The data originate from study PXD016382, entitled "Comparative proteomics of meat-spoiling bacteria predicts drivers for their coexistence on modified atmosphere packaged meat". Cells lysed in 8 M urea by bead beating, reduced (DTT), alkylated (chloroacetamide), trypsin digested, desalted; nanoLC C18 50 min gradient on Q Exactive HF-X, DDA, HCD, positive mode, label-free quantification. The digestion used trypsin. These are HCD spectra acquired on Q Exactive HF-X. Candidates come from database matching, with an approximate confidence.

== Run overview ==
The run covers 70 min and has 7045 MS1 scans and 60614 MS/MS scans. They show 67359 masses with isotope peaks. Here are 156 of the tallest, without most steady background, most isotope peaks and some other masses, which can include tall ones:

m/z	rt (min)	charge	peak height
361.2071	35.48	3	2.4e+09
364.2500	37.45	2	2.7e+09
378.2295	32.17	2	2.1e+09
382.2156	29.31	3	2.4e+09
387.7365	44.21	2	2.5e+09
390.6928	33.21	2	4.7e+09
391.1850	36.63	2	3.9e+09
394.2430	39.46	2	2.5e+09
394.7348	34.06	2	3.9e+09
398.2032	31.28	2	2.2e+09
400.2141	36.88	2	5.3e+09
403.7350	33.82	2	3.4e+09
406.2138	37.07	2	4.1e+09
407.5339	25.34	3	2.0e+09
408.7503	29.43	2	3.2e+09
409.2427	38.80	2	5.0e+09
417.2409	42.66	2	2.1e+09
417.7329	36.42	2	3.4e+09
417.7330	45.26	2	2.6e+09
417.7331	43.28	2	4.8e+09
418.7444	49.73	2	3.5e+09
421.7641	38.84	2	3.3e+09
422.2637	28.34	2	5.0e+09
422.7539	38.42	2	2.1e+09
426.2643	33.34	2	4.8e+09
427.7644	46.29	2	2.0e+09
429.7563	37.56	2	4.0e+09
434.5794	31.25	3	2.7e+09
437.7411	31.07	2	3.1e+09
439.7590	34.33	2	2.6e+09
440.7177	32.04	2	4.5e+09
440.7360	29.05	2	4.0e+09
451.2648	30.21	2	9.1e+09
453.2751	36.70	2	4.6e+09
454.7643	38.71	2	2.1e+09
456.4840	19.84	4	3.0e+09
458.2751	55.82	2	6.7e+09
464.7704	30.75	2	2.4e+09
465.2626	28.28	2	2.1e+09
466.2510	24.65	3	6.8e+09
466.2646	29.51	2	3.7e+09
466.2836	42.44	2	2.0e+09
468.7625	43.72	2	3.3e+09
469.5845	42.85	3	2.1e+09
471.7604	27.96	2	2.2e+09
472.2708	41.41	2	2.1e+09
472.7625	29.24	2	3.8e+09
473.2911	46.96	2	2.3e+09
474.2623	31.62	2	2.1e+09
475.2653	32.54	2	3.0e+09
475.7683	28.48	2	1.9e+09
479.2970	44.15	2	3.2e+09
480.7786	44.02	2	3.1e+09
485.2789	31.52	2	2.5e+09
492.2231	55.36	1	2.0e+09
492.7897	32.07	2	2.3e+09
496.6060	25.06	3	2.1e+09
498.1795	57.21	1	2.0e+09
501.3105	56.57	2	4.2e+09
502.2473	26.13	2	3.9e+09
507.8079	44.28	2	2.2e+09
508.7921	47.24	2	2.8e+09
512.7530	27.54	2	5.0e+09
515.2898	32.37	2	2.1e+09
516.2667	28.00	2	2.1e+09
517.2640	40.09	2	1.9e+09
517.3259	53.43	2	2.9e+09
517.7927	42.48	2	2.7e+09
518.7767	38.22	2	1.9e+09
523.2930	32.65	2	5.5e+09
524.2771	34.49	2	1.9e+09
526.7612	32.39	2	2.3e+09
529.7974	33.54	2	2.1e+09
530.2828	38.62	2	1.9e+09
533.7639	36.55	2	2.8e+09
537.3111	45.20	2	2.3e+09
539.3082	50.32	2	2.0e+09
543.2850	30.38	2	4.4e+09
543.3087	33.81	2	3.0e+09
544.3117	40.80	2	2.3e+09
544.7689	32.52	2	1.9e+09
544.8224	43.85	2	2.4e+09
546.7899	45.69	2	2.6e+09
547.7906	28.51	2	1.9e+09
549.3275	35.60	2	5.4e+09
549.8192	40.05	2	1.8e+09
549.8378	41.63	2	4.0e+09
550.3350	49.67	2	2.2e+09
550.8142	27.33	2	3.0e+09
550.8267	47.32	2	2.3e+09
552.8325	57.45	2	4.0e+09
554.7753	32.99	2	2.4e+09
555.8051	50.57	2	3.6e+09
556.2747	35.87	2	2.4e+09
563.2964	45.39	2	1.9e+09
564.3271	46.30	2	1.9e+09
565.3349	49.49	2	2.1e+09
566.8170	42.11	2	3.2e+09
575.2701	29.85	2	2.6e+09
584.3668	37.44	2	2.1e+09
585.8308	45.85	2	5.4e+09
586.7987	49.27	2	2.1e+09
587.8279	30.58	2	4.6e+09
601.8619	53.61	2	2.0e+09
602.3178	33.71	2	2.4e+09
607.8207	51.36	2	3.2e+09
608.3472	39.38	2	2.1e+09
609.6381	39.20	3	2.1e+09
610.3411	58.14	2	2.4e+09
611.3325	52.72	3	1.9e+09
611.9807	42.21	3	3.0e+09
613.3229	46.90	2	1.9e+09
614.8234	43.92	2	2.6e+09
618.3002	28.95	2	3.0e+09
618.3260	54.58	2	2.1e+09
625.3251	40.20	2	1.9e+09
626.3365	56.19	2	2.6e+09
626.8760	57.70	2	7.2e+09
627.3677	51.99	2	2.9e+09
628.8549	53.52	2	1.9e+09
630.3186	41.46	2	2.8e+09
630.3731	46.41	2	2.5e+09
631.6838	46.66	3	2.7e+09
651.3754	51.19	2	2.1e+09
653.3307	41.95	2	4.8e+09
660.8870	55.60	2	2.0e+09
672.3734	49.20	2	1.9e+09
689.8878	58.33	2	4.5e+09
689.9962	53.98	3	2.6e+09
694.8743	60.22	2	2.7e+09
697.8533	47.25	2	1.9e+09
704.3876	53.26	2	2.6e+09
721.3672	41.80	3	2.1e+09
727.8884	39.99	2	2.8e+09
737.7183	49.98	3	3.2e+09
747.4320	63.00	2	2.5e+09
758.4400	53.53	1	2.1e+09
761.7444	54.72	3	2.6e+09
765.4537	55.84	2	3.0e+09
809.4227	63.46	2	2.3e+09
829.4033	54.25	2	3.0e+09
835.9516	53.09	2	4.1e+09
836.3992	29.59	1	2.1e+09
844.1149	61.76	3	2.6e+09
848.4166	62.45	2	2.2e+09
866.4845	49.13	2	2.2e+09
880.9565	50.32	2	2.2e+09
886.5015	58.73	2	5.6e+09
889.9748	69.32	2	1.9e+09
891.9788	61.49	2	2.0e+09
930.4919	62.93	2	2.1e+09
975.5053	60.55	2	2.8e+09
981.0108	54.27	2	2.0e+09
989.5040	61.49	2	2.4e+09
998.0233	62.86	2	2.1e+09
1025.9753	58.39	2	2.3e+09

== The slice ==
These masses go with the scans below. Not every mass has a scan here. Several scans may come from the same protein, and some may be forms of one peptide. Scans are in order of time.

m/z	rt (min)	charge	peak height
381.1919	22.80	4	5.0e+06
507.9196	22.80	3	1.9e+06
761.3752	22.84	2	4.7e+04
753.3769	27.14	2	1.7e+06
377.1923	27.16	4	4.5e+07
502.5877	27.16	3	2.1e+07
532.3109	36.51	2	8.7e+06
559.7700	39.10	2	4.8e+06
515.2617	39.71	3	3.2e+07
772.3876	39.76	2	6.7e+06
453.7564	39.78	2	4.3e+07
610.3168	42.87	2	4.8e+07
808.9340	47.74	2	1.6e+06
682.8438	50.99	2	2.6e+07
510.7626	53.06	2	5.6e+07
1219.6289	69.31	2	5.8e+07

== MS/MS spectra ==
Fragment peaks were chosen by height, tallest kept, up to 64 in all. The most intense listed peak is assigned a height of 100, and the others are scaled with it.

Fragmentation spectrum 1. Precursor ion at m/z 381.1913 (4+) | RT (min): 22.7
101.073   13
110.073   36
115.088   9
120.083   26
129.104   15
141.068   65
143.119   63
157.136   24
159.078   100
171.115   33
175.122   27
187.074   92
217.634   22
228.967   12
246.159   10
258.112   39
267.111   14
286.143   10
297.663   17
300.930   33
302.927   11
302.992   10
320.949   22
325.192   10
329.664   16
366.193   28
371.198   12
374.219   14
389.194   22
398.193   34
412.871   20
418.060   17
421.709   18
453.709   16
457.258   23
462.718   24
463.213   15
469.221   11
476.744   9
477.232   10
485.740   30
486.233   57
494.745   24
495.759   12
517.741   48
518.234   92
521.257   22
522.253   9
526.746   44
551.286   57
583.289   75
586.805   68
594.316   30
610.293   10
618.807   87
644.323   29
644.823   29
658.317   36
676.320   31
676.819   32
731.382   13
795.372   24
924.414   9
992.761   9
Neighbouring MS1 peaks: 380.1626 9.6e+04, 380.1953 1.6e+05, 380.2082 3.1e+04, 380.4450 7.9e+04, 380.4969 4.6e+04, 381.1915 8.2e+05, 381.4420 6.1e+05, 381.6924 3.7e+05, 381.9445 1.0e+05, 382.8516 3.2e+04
Assignment: VADALQEHHM[+15.9949]QAR
Confidence in the match: 99%
Close rivals: nothing close
From: DNA polymerase I (polA, A0ABM9V1V6)
Matched peaks: 101.073 -> imm Q; 110.073 -> imm H; 143.119 -> a2; 159.078 -> int. AD-28; 171.115 -> b2; 175.122 -> y1; 187.074 -> int. AD; 246.159 -> y2; 258.112 -> int. QE; 267.111 -> int. EH; 286.143 -> b3; 297.663 -> y5-64^2; 329.664 -> y5^2; 366.193 -> y6-64^2; 371.198 -> int. LQE; 374.219 -> y3; 389.194 -> y9^3; 398.193 -> y6^2; 412.871 -> y10^3; 453.709 -> y7-18^2; 457.258 -> y4-64; 462.718 -> y7^2; 494.745 -> y8-64^2; 517.741 -> y8-18^2; 518.234 -> y8-17^2; 521.257 -> y4; 526.746 -> y8^2; 551.286 -> y9-64^2; 583.289 -> y9^2; 586.805 -> y10-64^2; 594.316 -> y5-64; 610.293 -> y10-17^2; 618.807 -> y10^2; 644.323 -> y11-64^2; 644.823 -> y11-64^2 isotope; 658.317 -> y5; 676.320 -> y11^2; 676.819 -> y11^2 isotope; 731.382 -> y6-64; 795.372 -> y6; 924.414 -> y7

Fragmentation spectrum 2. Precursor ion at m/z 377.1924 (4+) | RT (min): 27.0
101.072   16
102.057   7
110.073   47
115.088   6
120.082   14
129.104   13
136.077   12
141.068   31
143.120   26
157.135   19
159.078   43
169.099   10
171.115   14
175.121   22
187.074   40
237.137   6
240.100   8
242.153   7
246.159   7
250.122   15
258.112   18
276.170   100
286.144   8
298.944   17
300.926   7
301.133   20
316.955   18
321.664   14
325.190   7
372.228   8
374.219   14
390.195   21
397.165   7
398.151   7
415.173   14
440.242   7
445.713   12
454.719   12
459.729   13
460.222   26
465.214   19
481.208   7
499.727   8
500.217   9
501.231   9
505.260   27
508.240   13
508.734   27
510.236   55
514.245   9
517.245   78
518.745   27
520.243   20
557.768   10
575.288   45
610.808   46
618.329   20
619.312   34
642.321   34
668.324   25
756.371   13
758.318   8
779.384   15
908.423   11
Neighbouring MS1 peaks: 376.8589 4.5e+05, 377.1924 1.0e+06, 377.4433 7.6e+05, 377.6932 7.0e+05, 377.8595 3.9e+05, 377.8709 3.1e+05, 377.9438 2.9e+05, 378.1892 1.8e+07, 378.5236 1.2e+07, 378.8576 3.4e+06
Relative to scan 1, this peptide measures about 16.00 Da lighter. Shared peaks include that scan's b2, b3, y1, y2 and y3. Moved by the same mass, divided by the ion's charge: that scan's y4 to 505.260, y5 to 642.321, y5^2 to 321.664, y6 to 779.384, y6^2 to 390.195.
Assignment: VADALQEHHMQAR
Confidence in the match: 99%
Close rivals: nothing close
From: DNA polymerase I (polA, A0ABM9V1V6)
Matched peaks: 101.072 -> imm Q; 102.057 -> imm E; 110.073 -> imm H; 143.120 -> a2; 171.115 -> b2; 175.121 -> y1; 246.159 -> y2; 258.112 -> int. ADA; 286.144 -> b3; 321.664 -> y5^2; 374.219 -> y3; 390.195 -> y6^2; 445.713 -> y7-18^2; 454.719 -> y7^2; 505.260 -> y4; 510.236 -> y8-17^2; 518.745 -> y8^2; 557.768 -> b10-18^2; 575.288 -> y9^2; 610.808 -> y10^2; 642.321 -> y5; 668.324 -> y11^2; 779.384 -> y6; 908.423 -> y7

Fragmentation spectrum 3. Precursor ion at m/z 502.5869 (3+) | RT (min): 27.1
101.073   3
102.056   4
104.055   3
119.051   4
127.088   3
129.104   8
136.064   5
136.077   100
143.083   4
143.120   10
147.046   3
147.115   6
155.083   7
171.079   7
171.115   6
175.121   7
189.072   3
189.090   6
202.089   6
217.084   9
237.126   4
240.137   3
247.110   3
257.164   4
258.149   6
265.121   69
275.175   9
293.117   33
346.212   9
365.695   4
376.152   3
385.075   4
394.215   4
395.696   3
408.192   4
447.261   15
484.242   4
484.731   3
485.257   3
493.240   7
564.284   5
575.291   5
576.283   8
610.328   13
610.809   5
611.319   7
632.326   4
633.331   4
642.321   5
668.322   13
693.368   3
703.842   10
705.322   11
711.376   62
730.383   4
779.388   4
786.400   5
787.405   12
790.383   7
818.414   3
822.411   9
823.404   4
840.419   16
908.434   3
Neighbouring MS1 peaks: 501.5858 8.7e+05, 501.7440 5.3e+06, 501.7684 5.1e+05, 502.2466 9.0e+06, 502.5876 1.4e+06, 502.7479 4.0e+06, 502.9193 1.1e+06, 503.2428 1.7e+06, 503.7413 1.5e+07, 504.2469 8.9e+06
Same neutral mass as scan 2, at another charge and at about the same time. Recurring here: that scan's b2, y1, y5, y6, y7, y9^2, y10^2 and y11^2.
Assignment: VADALQEHHMQAR
Confidence in the match: 90%
Close rivals: nothing close
From: DNA polymerase I (polA, A0ABM9V1V6)
Matched peaks: 101.073 -> imm Q; 102.056 -> imm E; 104.055 -> imm M; 143.120 -> a2; 171.115 -> b2; 175.121 -> y1; 258.149 -> a3; 575.291 -> y9^2; 610.809 -> y10^2; 642.321 -> y5; 668.322 -> y11^2; 703.842 -> y12^2; 779.388 -> y6; 908.434 -> y7
Probably mixed in: YETYTAQK [z=2] - 147.115 -> y1; 275.175 -> y2; 293.117 -> b2; 346.212 -> y3; 447.261 -> y4; 610.328 -> y5; 711.376 -> y6; 840.419 -> y7

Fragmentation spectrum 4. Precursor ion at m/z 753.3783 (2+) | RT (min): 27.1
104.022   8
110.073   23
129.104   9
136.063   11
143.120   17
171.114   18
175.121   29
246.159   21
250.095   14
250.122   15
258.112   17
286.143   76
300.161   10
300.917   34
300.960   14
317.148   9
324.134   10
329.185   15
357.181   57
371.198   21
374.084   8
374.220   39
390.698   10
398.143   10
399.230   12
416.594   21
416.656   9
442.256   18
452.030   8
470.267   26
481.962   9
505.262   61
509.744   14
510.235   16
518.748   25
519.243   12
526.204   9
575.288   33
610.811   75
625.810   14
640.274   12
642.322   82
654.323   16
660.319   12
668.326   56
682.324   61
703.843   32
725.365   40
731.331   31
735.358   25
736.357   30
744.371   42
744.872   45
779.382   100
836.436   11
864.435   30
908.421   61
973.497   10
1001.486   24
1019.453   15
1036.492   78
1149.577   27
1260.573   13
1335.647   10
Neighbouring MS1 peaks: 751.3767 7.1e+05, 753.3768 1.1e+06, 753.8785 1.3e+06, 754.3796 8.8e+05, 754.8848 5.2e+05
The same neutral mass as scan 2, at another charge and at about the same time. Shared peaks include scan 2's y4, y5, y6, y7, y8^2, y9^2, y10^2 and y11^2.
Assignment: VADALQEHHMQAR
Confidence in the match: 99%
Close rivals: nothing close
From: DNA polymerase I (polA, A0ABM9V1V6)
Matched peaks: 110.073 -> imm H; 143.120 -> a2; 171.114 -> b2; 175.121 -> y1; 246.159 -> y2; 258.112 -> int. QE; 286.143 -> b3; 300.161 -> int. DAL; 329.185 -> a4; 357.181 -> b4; 371.198 -> int. LQE; 374.220 -> y3; 470.267 -> b5; 505.262 -> y4; 509.744 -> y8-18^2; 510.235 -> y8-17^2; 518.748 -> y8^2; 575.288 -> y9^2; 610.811 -> y10^2; 642.322 -> y5; 668.326 -> y11^2; 703.843 -> y12^2; 744.371 -> precursor-18^2; 744.872 -> precursor-17^2; 779.382 -> y6; 836.436 -> a8; 864.435 -> b8; 908.421 -> y7; 973.497 -> a9; 1001.486 -> b9; 1019.453 -> y8-17; 1036.492 -> y8; 1149.577 -> y9; 1335.647 -> y11

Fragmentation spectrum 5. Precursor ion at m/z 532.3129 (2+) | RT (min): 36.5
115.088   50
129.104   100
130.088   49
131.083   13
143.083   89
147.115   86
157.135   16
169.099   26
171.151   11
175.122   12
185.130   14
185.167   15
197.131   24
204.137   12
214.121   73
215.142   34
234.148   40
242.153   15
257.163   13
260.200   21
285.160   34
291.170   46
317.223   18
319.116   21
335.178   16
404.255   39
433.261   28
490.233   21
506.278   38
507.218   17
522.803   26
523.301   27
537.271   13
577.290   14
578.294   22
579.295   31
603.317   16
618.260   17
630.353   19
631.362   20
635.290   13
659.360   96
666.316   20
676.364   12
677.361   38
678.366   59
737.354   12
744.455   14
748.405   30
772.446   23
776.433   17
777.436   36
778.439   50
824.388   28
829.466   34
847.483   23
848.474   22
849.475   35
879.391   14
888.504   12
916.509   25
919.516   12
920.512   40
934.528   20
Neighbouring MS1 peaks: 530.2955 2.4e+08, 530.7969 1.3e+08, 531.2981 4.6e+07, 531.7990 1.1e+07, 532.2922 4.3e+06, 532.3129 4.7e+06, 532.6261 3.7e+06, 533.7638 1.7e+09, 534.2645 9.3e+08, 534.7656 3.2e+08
Assignment: RYLPEIGSK with an M+1 precursor
Confidence in the match: 99%
Close rivals: nothing close
From: DNA polymerase I (polA, A0ABM9V1V6)
Matched peaks: 129.104 -> y1-18; 130.088 -> y1-17; 147.115 -> y1; 234.148 -> y2; 291.170 -> y3; 404.255 -> y4; 433.261 -> b3; 522.803 -> precursor-18^2; 523.301 -> precursor-18^2 isotope; 630.353 -> y6; 631.362 -> a5; 659.360 -> b5; 744.455 -> a6; 772.446 -> b6; 829.466 -> b7; 888.504 -> a8; 916.509 -> b8

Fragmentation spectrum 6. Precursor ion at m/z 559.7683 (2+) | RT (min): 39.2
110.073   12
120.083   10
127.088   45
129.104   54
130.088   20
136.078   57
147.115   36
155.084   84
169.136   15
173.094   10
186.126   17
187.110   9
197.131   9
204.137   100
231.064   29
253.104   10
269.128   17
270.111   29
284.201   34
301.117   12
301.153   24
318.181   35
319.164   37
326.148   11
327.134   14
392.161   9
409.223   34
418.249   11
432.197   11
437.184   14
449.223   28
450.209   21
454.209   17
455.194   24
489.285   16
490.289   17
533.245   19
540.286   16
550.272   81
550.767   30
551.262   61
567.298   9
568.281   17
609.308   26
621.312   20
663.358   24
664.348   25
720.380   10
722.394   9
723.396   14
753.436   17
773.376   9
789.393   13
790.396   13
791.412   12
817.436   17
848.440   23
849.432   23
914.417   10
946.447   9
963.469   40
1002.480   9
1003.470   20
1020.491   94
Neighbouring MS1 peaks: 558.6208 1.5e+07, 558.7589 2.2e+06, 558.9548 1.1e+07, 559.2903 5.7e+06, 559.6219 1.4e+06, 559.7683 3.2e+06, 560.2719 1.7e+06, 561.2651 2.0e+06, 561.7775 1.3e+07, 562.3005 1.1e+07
Assignment: DDAPVDALM[+15.9949]R
Confidence in the match: 90%
Close rivals: nothing close
From: DNA polymerase I (polA, A0ABM9V1V6)
Matched peaks: 231.064 -> b2; 409.223 -> y7^2; 550.767 -> precursor-18^2; 551.262 -> precursor-17^2; 621.312 -> y5; 720.380 -> y6; 753.436 -> y7-64; 817.436 -> y7
Probably mixed in: HIDTAAIYGNEASVGR [z=3] - 418.249 -> y4; 489.285 -> y5; 609.308 -> b6; 722.394 -> b7; 789.393 -> y8

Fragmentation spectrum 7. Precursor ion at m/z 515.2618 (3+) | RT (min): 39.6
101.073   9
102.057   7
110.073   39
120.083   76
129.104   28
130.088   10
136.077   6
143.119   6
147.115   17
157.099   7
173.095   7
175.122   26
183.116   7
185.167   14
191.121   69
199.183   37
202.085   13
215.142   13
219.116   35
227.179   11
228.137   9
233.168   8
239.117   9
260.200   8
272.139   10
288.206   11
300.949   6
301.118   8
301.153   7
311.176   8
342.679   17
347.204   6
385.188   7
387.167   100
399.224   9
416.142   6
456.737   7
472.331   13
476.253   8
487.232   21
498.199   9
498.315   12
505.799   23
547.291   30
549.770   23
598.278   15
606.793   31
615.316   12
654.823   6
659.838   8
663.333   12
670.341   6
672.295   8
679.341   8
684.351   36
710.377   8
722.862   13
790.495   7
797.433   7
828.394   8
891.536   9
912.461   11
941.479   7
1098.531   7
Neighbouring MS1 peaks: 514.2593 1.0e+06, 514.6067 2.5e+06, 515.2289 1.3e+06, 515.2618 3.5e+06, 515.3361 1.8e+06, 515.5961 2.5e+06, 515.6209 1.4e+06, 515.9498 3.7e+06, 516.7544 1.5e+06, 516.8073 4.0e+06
Assignment: AFLNGEDIHAETAR
Confidence in the match: 99%
Close rivals: nothing close
From: DNA polymerase I (polA, A0ABM9V1V6)
Matched peaks: 102.057 -> imm E; 110.073 -> imm H; 120.083 -> imm F; 173.095 -> int. TA; 175.122 -> y1; 191.121 -> a2; 219.116 -> b2; 228.137 -> int. LN; 301.118 -> int. NGE; 342.679 -> y6^2; 399.224 -> y7^2; 456.737 -> y8^2; 476.253 -> y4; 547.291 -> y5; 549.770 -> y10^2; 598.278 -> y11-17^2; 606.793 -> y11^2; 654.823 -> y12-17^2; 663.333 -> y12^2; 684.351 -> y6; 797.433 -> y7; 912.461 -> y8; 1098.531 -> y10

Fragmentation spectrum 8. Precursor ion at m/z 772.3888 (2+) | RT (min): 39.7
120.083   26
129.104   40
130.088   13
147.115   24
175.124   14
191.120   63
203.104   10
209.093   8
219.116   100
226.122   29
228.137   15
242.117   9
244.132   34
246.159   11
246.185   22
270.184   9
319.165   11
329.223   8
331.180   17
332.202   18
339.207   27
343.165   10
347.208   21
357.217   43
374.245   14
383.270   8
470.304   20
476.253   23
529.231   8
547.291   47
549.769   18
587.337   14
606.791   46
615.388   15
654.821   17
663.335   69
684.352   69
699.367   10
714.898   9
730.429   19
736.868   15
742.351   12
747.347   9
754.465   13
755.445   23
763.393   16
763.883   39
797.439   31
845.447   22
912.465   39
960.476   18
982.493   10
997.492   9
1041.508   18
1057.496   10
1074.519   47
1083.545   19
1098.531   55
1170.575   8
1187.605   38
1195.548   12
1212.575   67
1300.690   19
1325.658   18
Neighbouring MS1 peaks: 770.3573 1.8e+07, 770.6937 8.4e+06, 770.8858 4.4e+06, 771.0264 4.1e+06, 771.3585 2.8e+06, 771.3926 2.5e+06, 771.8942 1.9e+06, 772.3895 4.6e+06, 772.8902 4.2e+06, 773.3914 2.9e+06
The same neutral mass as scan 7, at another charge and at about the same time. The peaks in common include scan 7's y5, y6, y7, y8, y10, y10^2, y11^2 and y12^2.
Assignment: AFLNGEDIHAETAR
Confidence in the match: 99%
Close rivals: nothing close
From: DNA polymerase I (polA, A0ABM9V1V6)
Matched peaks: 120.083 -> imm F; 175.124 -> y1; 191.120 -> a2; 219.116 -> b2; 228.137 -> int. LN; 246.159 -> y2; 332.202 -> b3; 347.208 -> y3; 476.253 -> y4; 547.291 -> y5; 549.769 -> y10^2; 606.791 -> y11^2; 654.821 -> y12-17^2; 663.335 -> y12^2; 684.352 -> y6; 736.868 -> y13^2; 747.347 -> b7; 763.883 -> precursor-17^2; 797.439 -> y7; 912.465 -> y8; 997.492 -> b9; 1041.508 -> y9; 1098.531 -> y10; 1195.548 -> y11-17; 1212.575 -> y11; 1325.658 -> y12
Probably mixed in: DKLLNDNDQLQVK [z=2] - 147.115 -> y1; 244.132 -> b2; 246.185 -> y2; 357.217 -> b3; 374.245 -> y3; 470.304 -> b4; 615.388 -> y5

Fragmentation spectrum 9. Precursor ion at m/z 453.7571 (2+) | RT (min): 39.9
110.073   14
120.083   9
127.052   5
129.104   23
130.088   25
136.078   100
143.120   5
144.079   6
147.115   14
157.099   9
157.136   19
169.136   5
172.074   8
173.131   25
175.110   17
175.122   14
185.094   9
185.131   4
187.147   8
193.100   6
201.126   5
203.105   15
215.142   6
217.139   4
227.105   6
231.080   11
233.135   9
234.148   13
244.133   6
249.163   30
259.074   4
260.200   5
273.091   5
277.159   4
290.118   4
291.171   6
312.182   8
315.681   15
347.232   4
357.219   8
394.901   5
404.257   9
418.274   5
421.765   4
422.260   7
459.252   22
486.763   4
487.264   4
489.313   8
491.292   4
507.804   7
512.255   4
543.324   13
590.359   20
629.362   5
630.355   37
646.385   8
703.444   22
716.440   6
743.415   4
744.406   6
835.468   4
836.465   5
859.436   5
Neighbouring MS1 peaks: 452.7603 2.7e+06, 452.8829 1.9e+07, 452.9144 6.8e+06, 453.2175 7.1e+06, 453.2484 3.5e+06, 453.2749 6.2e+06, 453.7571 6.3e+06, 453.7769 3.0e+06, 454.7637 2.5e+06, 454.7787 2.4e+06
Assignment: YLPEIGSK
Confidence in the match: 99%
Close rivals: nothing close
From: DNA polymerase I (polA, A0ABM9V1V6)
Matched peaks: 129.104 -> y1-18; 130.088 -> y1-17; 136.078 -> imm Y; 147.115 -> y1; 234.148 -> y2; 249.163 -> a2; 277.159 -> b2; 291.171 -> y3; 315.681 -> y6^2; 404.257 -> y4; 630.355 -> y6
Probably mixed in: TTLTAAISK [z=2] - 203.105 -> b2; 347.232 -> y3; 418.274 -> y4; 489.313 -> y5; 590.359 -> y6; 703.444 -> y7

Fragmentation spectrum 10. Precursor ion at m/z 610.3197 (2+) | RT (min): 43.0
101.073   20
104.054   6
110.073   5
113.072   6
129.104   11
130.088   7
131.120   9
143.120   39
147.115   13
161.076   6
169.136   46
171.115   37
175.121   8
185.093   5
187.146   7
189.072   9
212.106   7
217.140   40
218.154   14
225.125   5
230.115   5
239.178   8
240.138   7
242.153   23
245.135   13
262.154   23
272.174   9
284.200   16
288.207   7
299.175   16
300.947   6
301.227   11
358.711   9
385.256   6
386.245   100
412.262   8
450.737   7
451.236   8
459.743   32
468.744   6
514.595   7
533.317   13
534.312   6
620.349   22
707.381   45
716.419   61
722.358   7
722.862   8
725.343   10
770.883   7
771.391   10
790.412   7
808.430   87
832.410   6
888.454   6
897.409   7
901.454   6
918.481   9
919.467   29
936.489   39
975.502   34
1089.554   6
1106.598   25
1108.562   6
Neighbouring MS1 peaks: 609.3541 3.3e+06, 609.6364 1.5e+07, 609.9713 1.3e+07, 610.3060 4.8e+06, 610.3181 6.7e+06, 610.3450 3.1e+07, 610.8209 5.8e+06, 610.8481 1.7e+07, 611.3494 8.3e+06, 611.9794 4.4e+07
Assignment: LMSGDPAYIPR
Confidence in the match: 99%
Close rivals: nothing close
From: UPF0297 protein C122C_1958 (C122C_1958, A0A9Q3SY64)
Matched peaks: 104.054 -> imm M; 175.121 -> y1; 217.140 -> a2; 245.135 -> b2; 272.174 -> y2; 358.711 -> y6^2; 385.256 -> y3; 716.419 -> y6; 888.454 -> y8; 975.502 -> y9

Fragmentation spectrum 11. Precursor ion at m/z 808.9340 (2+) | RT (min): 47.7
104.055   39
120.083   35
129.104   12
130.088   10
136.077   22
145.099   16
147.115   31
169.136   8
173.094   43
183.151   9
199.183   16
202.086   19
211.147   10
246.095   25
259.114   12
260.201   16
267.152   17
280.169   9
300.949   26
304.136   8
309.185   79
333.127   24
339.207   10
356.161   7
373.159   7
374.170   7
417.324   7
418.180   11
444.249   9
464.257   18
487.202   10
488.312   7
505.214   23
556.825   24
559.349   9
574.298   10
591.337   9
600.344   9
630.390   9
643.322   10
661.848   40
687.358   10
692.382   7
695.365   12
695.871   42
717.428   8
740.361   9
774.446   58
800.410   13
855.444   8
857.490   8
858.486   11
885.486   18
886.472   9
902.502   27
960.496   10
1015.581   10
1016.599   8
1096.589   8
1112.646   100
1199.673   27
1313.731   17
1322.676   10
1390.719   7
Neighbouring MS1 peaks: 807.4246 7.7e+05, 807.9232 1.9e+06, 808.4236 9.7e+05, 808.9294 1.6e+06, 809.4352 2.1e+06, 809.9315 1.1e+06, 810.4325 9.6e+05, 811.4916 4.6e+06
Assignment: TAMNSPIQGSAADIIK
Confidence in the match: 99%
Close rivals: nothing close
From: DNA polymerase I (polA, A0ABM9V1V6)
Matched peaks: 104.055 -> imm M; 129.104 -> y1-18; 130.088 -> y1-17; 145.099 -> a2; 147.115 -> y1; 173.094 -> b2; 183.151 -> int. PI-28; 202.086 -> int. NS; 211.147 -> int. PI; 246.095 -> int. MN; 260.201 -> y2; 304.136 -> b3; 333.127 -> int. MNS; 339.207 -> int. PIQ; 418.180 -> b4; 487.202 -> b5-18; 488.312 -> y4; 505.214 -> b5; 556.825 -> y11^2; 559.349 -> y5; 591.337 -> y12-18^2; 600.344 -> y12^2; 630.390 -> y6; 717.428 -> y7; 774.446 -> y8; 800.410 -> precursor-17^2; 885.486 -> y9-17; 902.502 -> y9; 1015.581 -> y10; 1112.646 -> y11; 1199.673 -> y12; 1313.731 -> y13

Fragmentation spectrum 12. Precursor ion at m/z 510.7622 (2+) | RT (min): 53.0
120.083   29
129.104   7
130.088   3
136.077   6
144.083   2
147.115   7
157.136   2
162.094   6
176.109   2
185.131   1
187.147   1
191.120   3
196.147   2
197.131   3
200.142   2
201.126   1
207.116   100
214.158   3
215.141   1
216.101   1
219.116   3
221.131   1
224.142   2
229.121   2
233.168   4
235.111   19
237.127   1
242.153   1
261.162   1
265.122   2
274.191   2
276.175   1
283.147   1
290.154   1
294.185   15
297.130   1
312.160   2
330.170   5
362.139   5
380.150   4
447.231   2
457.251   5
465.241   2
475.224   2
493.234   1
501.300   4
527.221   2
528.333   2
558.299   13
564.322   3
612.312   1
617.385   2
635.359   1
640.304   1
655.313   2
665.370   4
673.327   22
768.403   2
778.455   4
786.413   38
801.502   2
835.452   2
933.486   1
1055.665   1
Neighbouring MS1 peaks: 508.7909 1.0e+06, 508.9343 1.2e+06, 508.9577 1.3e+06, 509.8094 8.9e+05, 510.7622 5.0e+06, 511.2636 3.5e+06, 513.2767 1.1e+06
Assignment: SFIDTYFK
Confidence in the match: 99%
Close rivals: nothing close
From: DNA polymerase I (polA, A0ABM9V1V6)
Matched peaks: 120.083 -> imm F; 129.104 -> y1-18; 130.088 -> y1-17; 136.077 -> imm Y; 147.115 -> y1; 201.126 -> int. ID-28; 207.116 -> a2; 229.121 -> int. ID; 233.168 -> int. FI-28; 235.111 -> b2; 237.127 -> int. TY-28; 261.162 -> int. FI; 265.122 -> int. TY; 276.175 -> y2-18; 294.185 -> y2; 312.160 -> int. IDT-18; 330.170 -> int. IDT; 362.139 -> int. DTY-18; 380.150 -> int. DTY; 457.251 -> y3; 493.234 -> int. IDTY; 527.221 -> int. DTYF; 558.299 -> y4; 655.313 -> y5-18; 673.327 -> y5; 768.403 -> y6-18; 786.413 -> y6; 933.486 -> y7

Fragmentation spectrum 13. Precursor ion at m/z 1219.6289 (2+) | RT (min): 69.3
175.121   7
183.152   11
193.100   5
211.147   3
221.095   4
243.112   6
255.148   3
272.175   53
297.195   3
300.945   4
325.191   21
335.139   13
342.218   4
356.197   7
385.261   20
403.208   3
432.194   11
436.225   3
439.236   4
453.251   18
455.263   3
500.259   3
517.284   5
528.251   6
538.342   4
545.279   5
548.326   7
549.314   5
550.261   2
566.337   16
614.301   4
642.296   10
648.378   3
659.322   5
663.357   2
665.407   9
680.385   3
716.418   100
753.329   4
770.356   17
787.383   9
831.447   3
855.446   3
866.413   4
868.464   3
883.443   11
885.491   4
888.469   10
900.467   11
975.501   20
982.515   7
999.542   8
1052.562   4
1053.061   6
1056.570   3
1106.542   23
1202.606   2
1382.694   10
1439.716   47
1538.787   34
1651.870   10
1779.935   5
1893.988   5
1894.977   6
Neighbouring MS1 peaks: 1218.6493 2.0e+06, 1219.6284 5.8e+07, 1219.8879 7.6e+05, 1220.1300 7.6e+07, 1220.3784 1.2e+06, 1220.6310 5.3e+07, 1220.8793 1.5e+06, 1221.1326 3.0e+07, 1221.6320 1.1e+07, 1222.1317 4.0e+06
Compared with scan 10, the neutral mass is about 1218.62 Da heavier. The peaks in common include that scan's y1, y2, y3, y6, y8 and y9.
Assignment: GYNPINQIVGYLMSGDPAYIPR
Confidence in the match: 99%
Close rivals: nothing close
From: UPF0297 protein C122C_1958 (C122C_1958, A0A9Q3SY64)
Matched peaks: 175.121 -> y1; 183.152 -> int. PI-28; 193.100 -> a2; 211.147 -> int. PI; 221.095 -> b2; 243.112 -> int. NQ; 255.148 -> y2-17; 272.175 -> y2; 325.191 -> int. NPI; 335.139 -> b3; 356.197 -> int. INQ; 385.261 -> y3; 432.194 -> b4; 439.236 -> int. NPIN; 453.251 -> int. PINQ; 455.263 -> int. NQIV; 517.284 -> a5; 528.251 -> b5-17; 545.279 -> b5; 548.326 -> y4; 566.337 -> int. PINQI; 642.296 -> b6-17; 659.322 -> b6; 665.407 -> int. PINQIV; 716.418 -> y6; 770.356 -> b7-17; 787.383 -> b7; 831.447 -> y7; 883.443 -> b8-17; 888.469 -> y8; 900.467 -> b8; 975.501 -> y9; 982.515 -> b9-17; 999.542 -> b9; 1052.562 -> y19^2; 1053.061 -> y19^2 isotope; 1056.570 -> b10; 1106.542 -> y10; 1202.606 -> b11-17; 1382.694 -> y12; 1439.716 -> y13; 1538.787 -> y14; 1651.870 -> y15; 1779.935 -> y16; 1893.988 -> y17; 1894.977 -> y17 isotope

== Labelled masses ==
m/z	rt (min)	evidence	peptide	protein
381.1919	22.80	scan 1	VADALQEHHM[+15.9949]QAR	polA
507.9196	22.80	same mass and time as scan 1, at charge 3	VADALQEHHM[+15.9949]QAR	polA
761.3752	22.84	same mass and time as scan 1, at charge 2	VADALQEHHM[+15.9949]QAR	polA
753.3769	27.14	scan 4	VADALQEHHMQAR	polA
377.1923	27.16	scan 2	VADALQEHHMQAR	polA
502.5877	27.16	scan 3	VADALQEHHMQAR	polA
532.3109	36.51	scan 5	RYLPEIGSK with an M+1 precursor	polA
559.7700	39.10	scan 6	DDAPVDALM[+15.9949]R	polA
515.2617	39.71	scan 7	AFLNGEDIHAETAR	polA
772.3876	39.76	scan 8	AFLNGEDIHAETAR	polA
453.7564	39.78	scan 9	YLPEIGSK	polA
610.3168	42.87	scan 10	LMSGDPAYIPR	UPF0297 protein C122C_1958 (A0A9Q3SY64)
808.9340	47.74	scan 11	TAMNSPIQGSAADIIK	polA
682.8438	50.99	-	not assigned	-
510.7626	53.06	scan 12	SFIDTYFK	polA
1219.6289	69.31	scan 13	GYNPINQIVGYLMSGDPAYIPR	UPF0297 protein C122C_1958 (A0A9Q3SY64)

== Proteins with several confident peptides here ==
- Scans 1, 2, 3, 4, 5, 6, 7, 8, 9, 11 and 12: 7 peptides of DNA polymerase I (polA, A0ABM9V1V6). These scans cover residues 690-703, 710-719, 751-758, 788-796, 807-822 and 828-840 of its 893 residues.
- Scans 10 and 13: 2 peptides of UPF0297 protein C122C_1958 (C122C_1958, A0A9Q3SY64). These scans cover residues 35-56 of its 83 residues.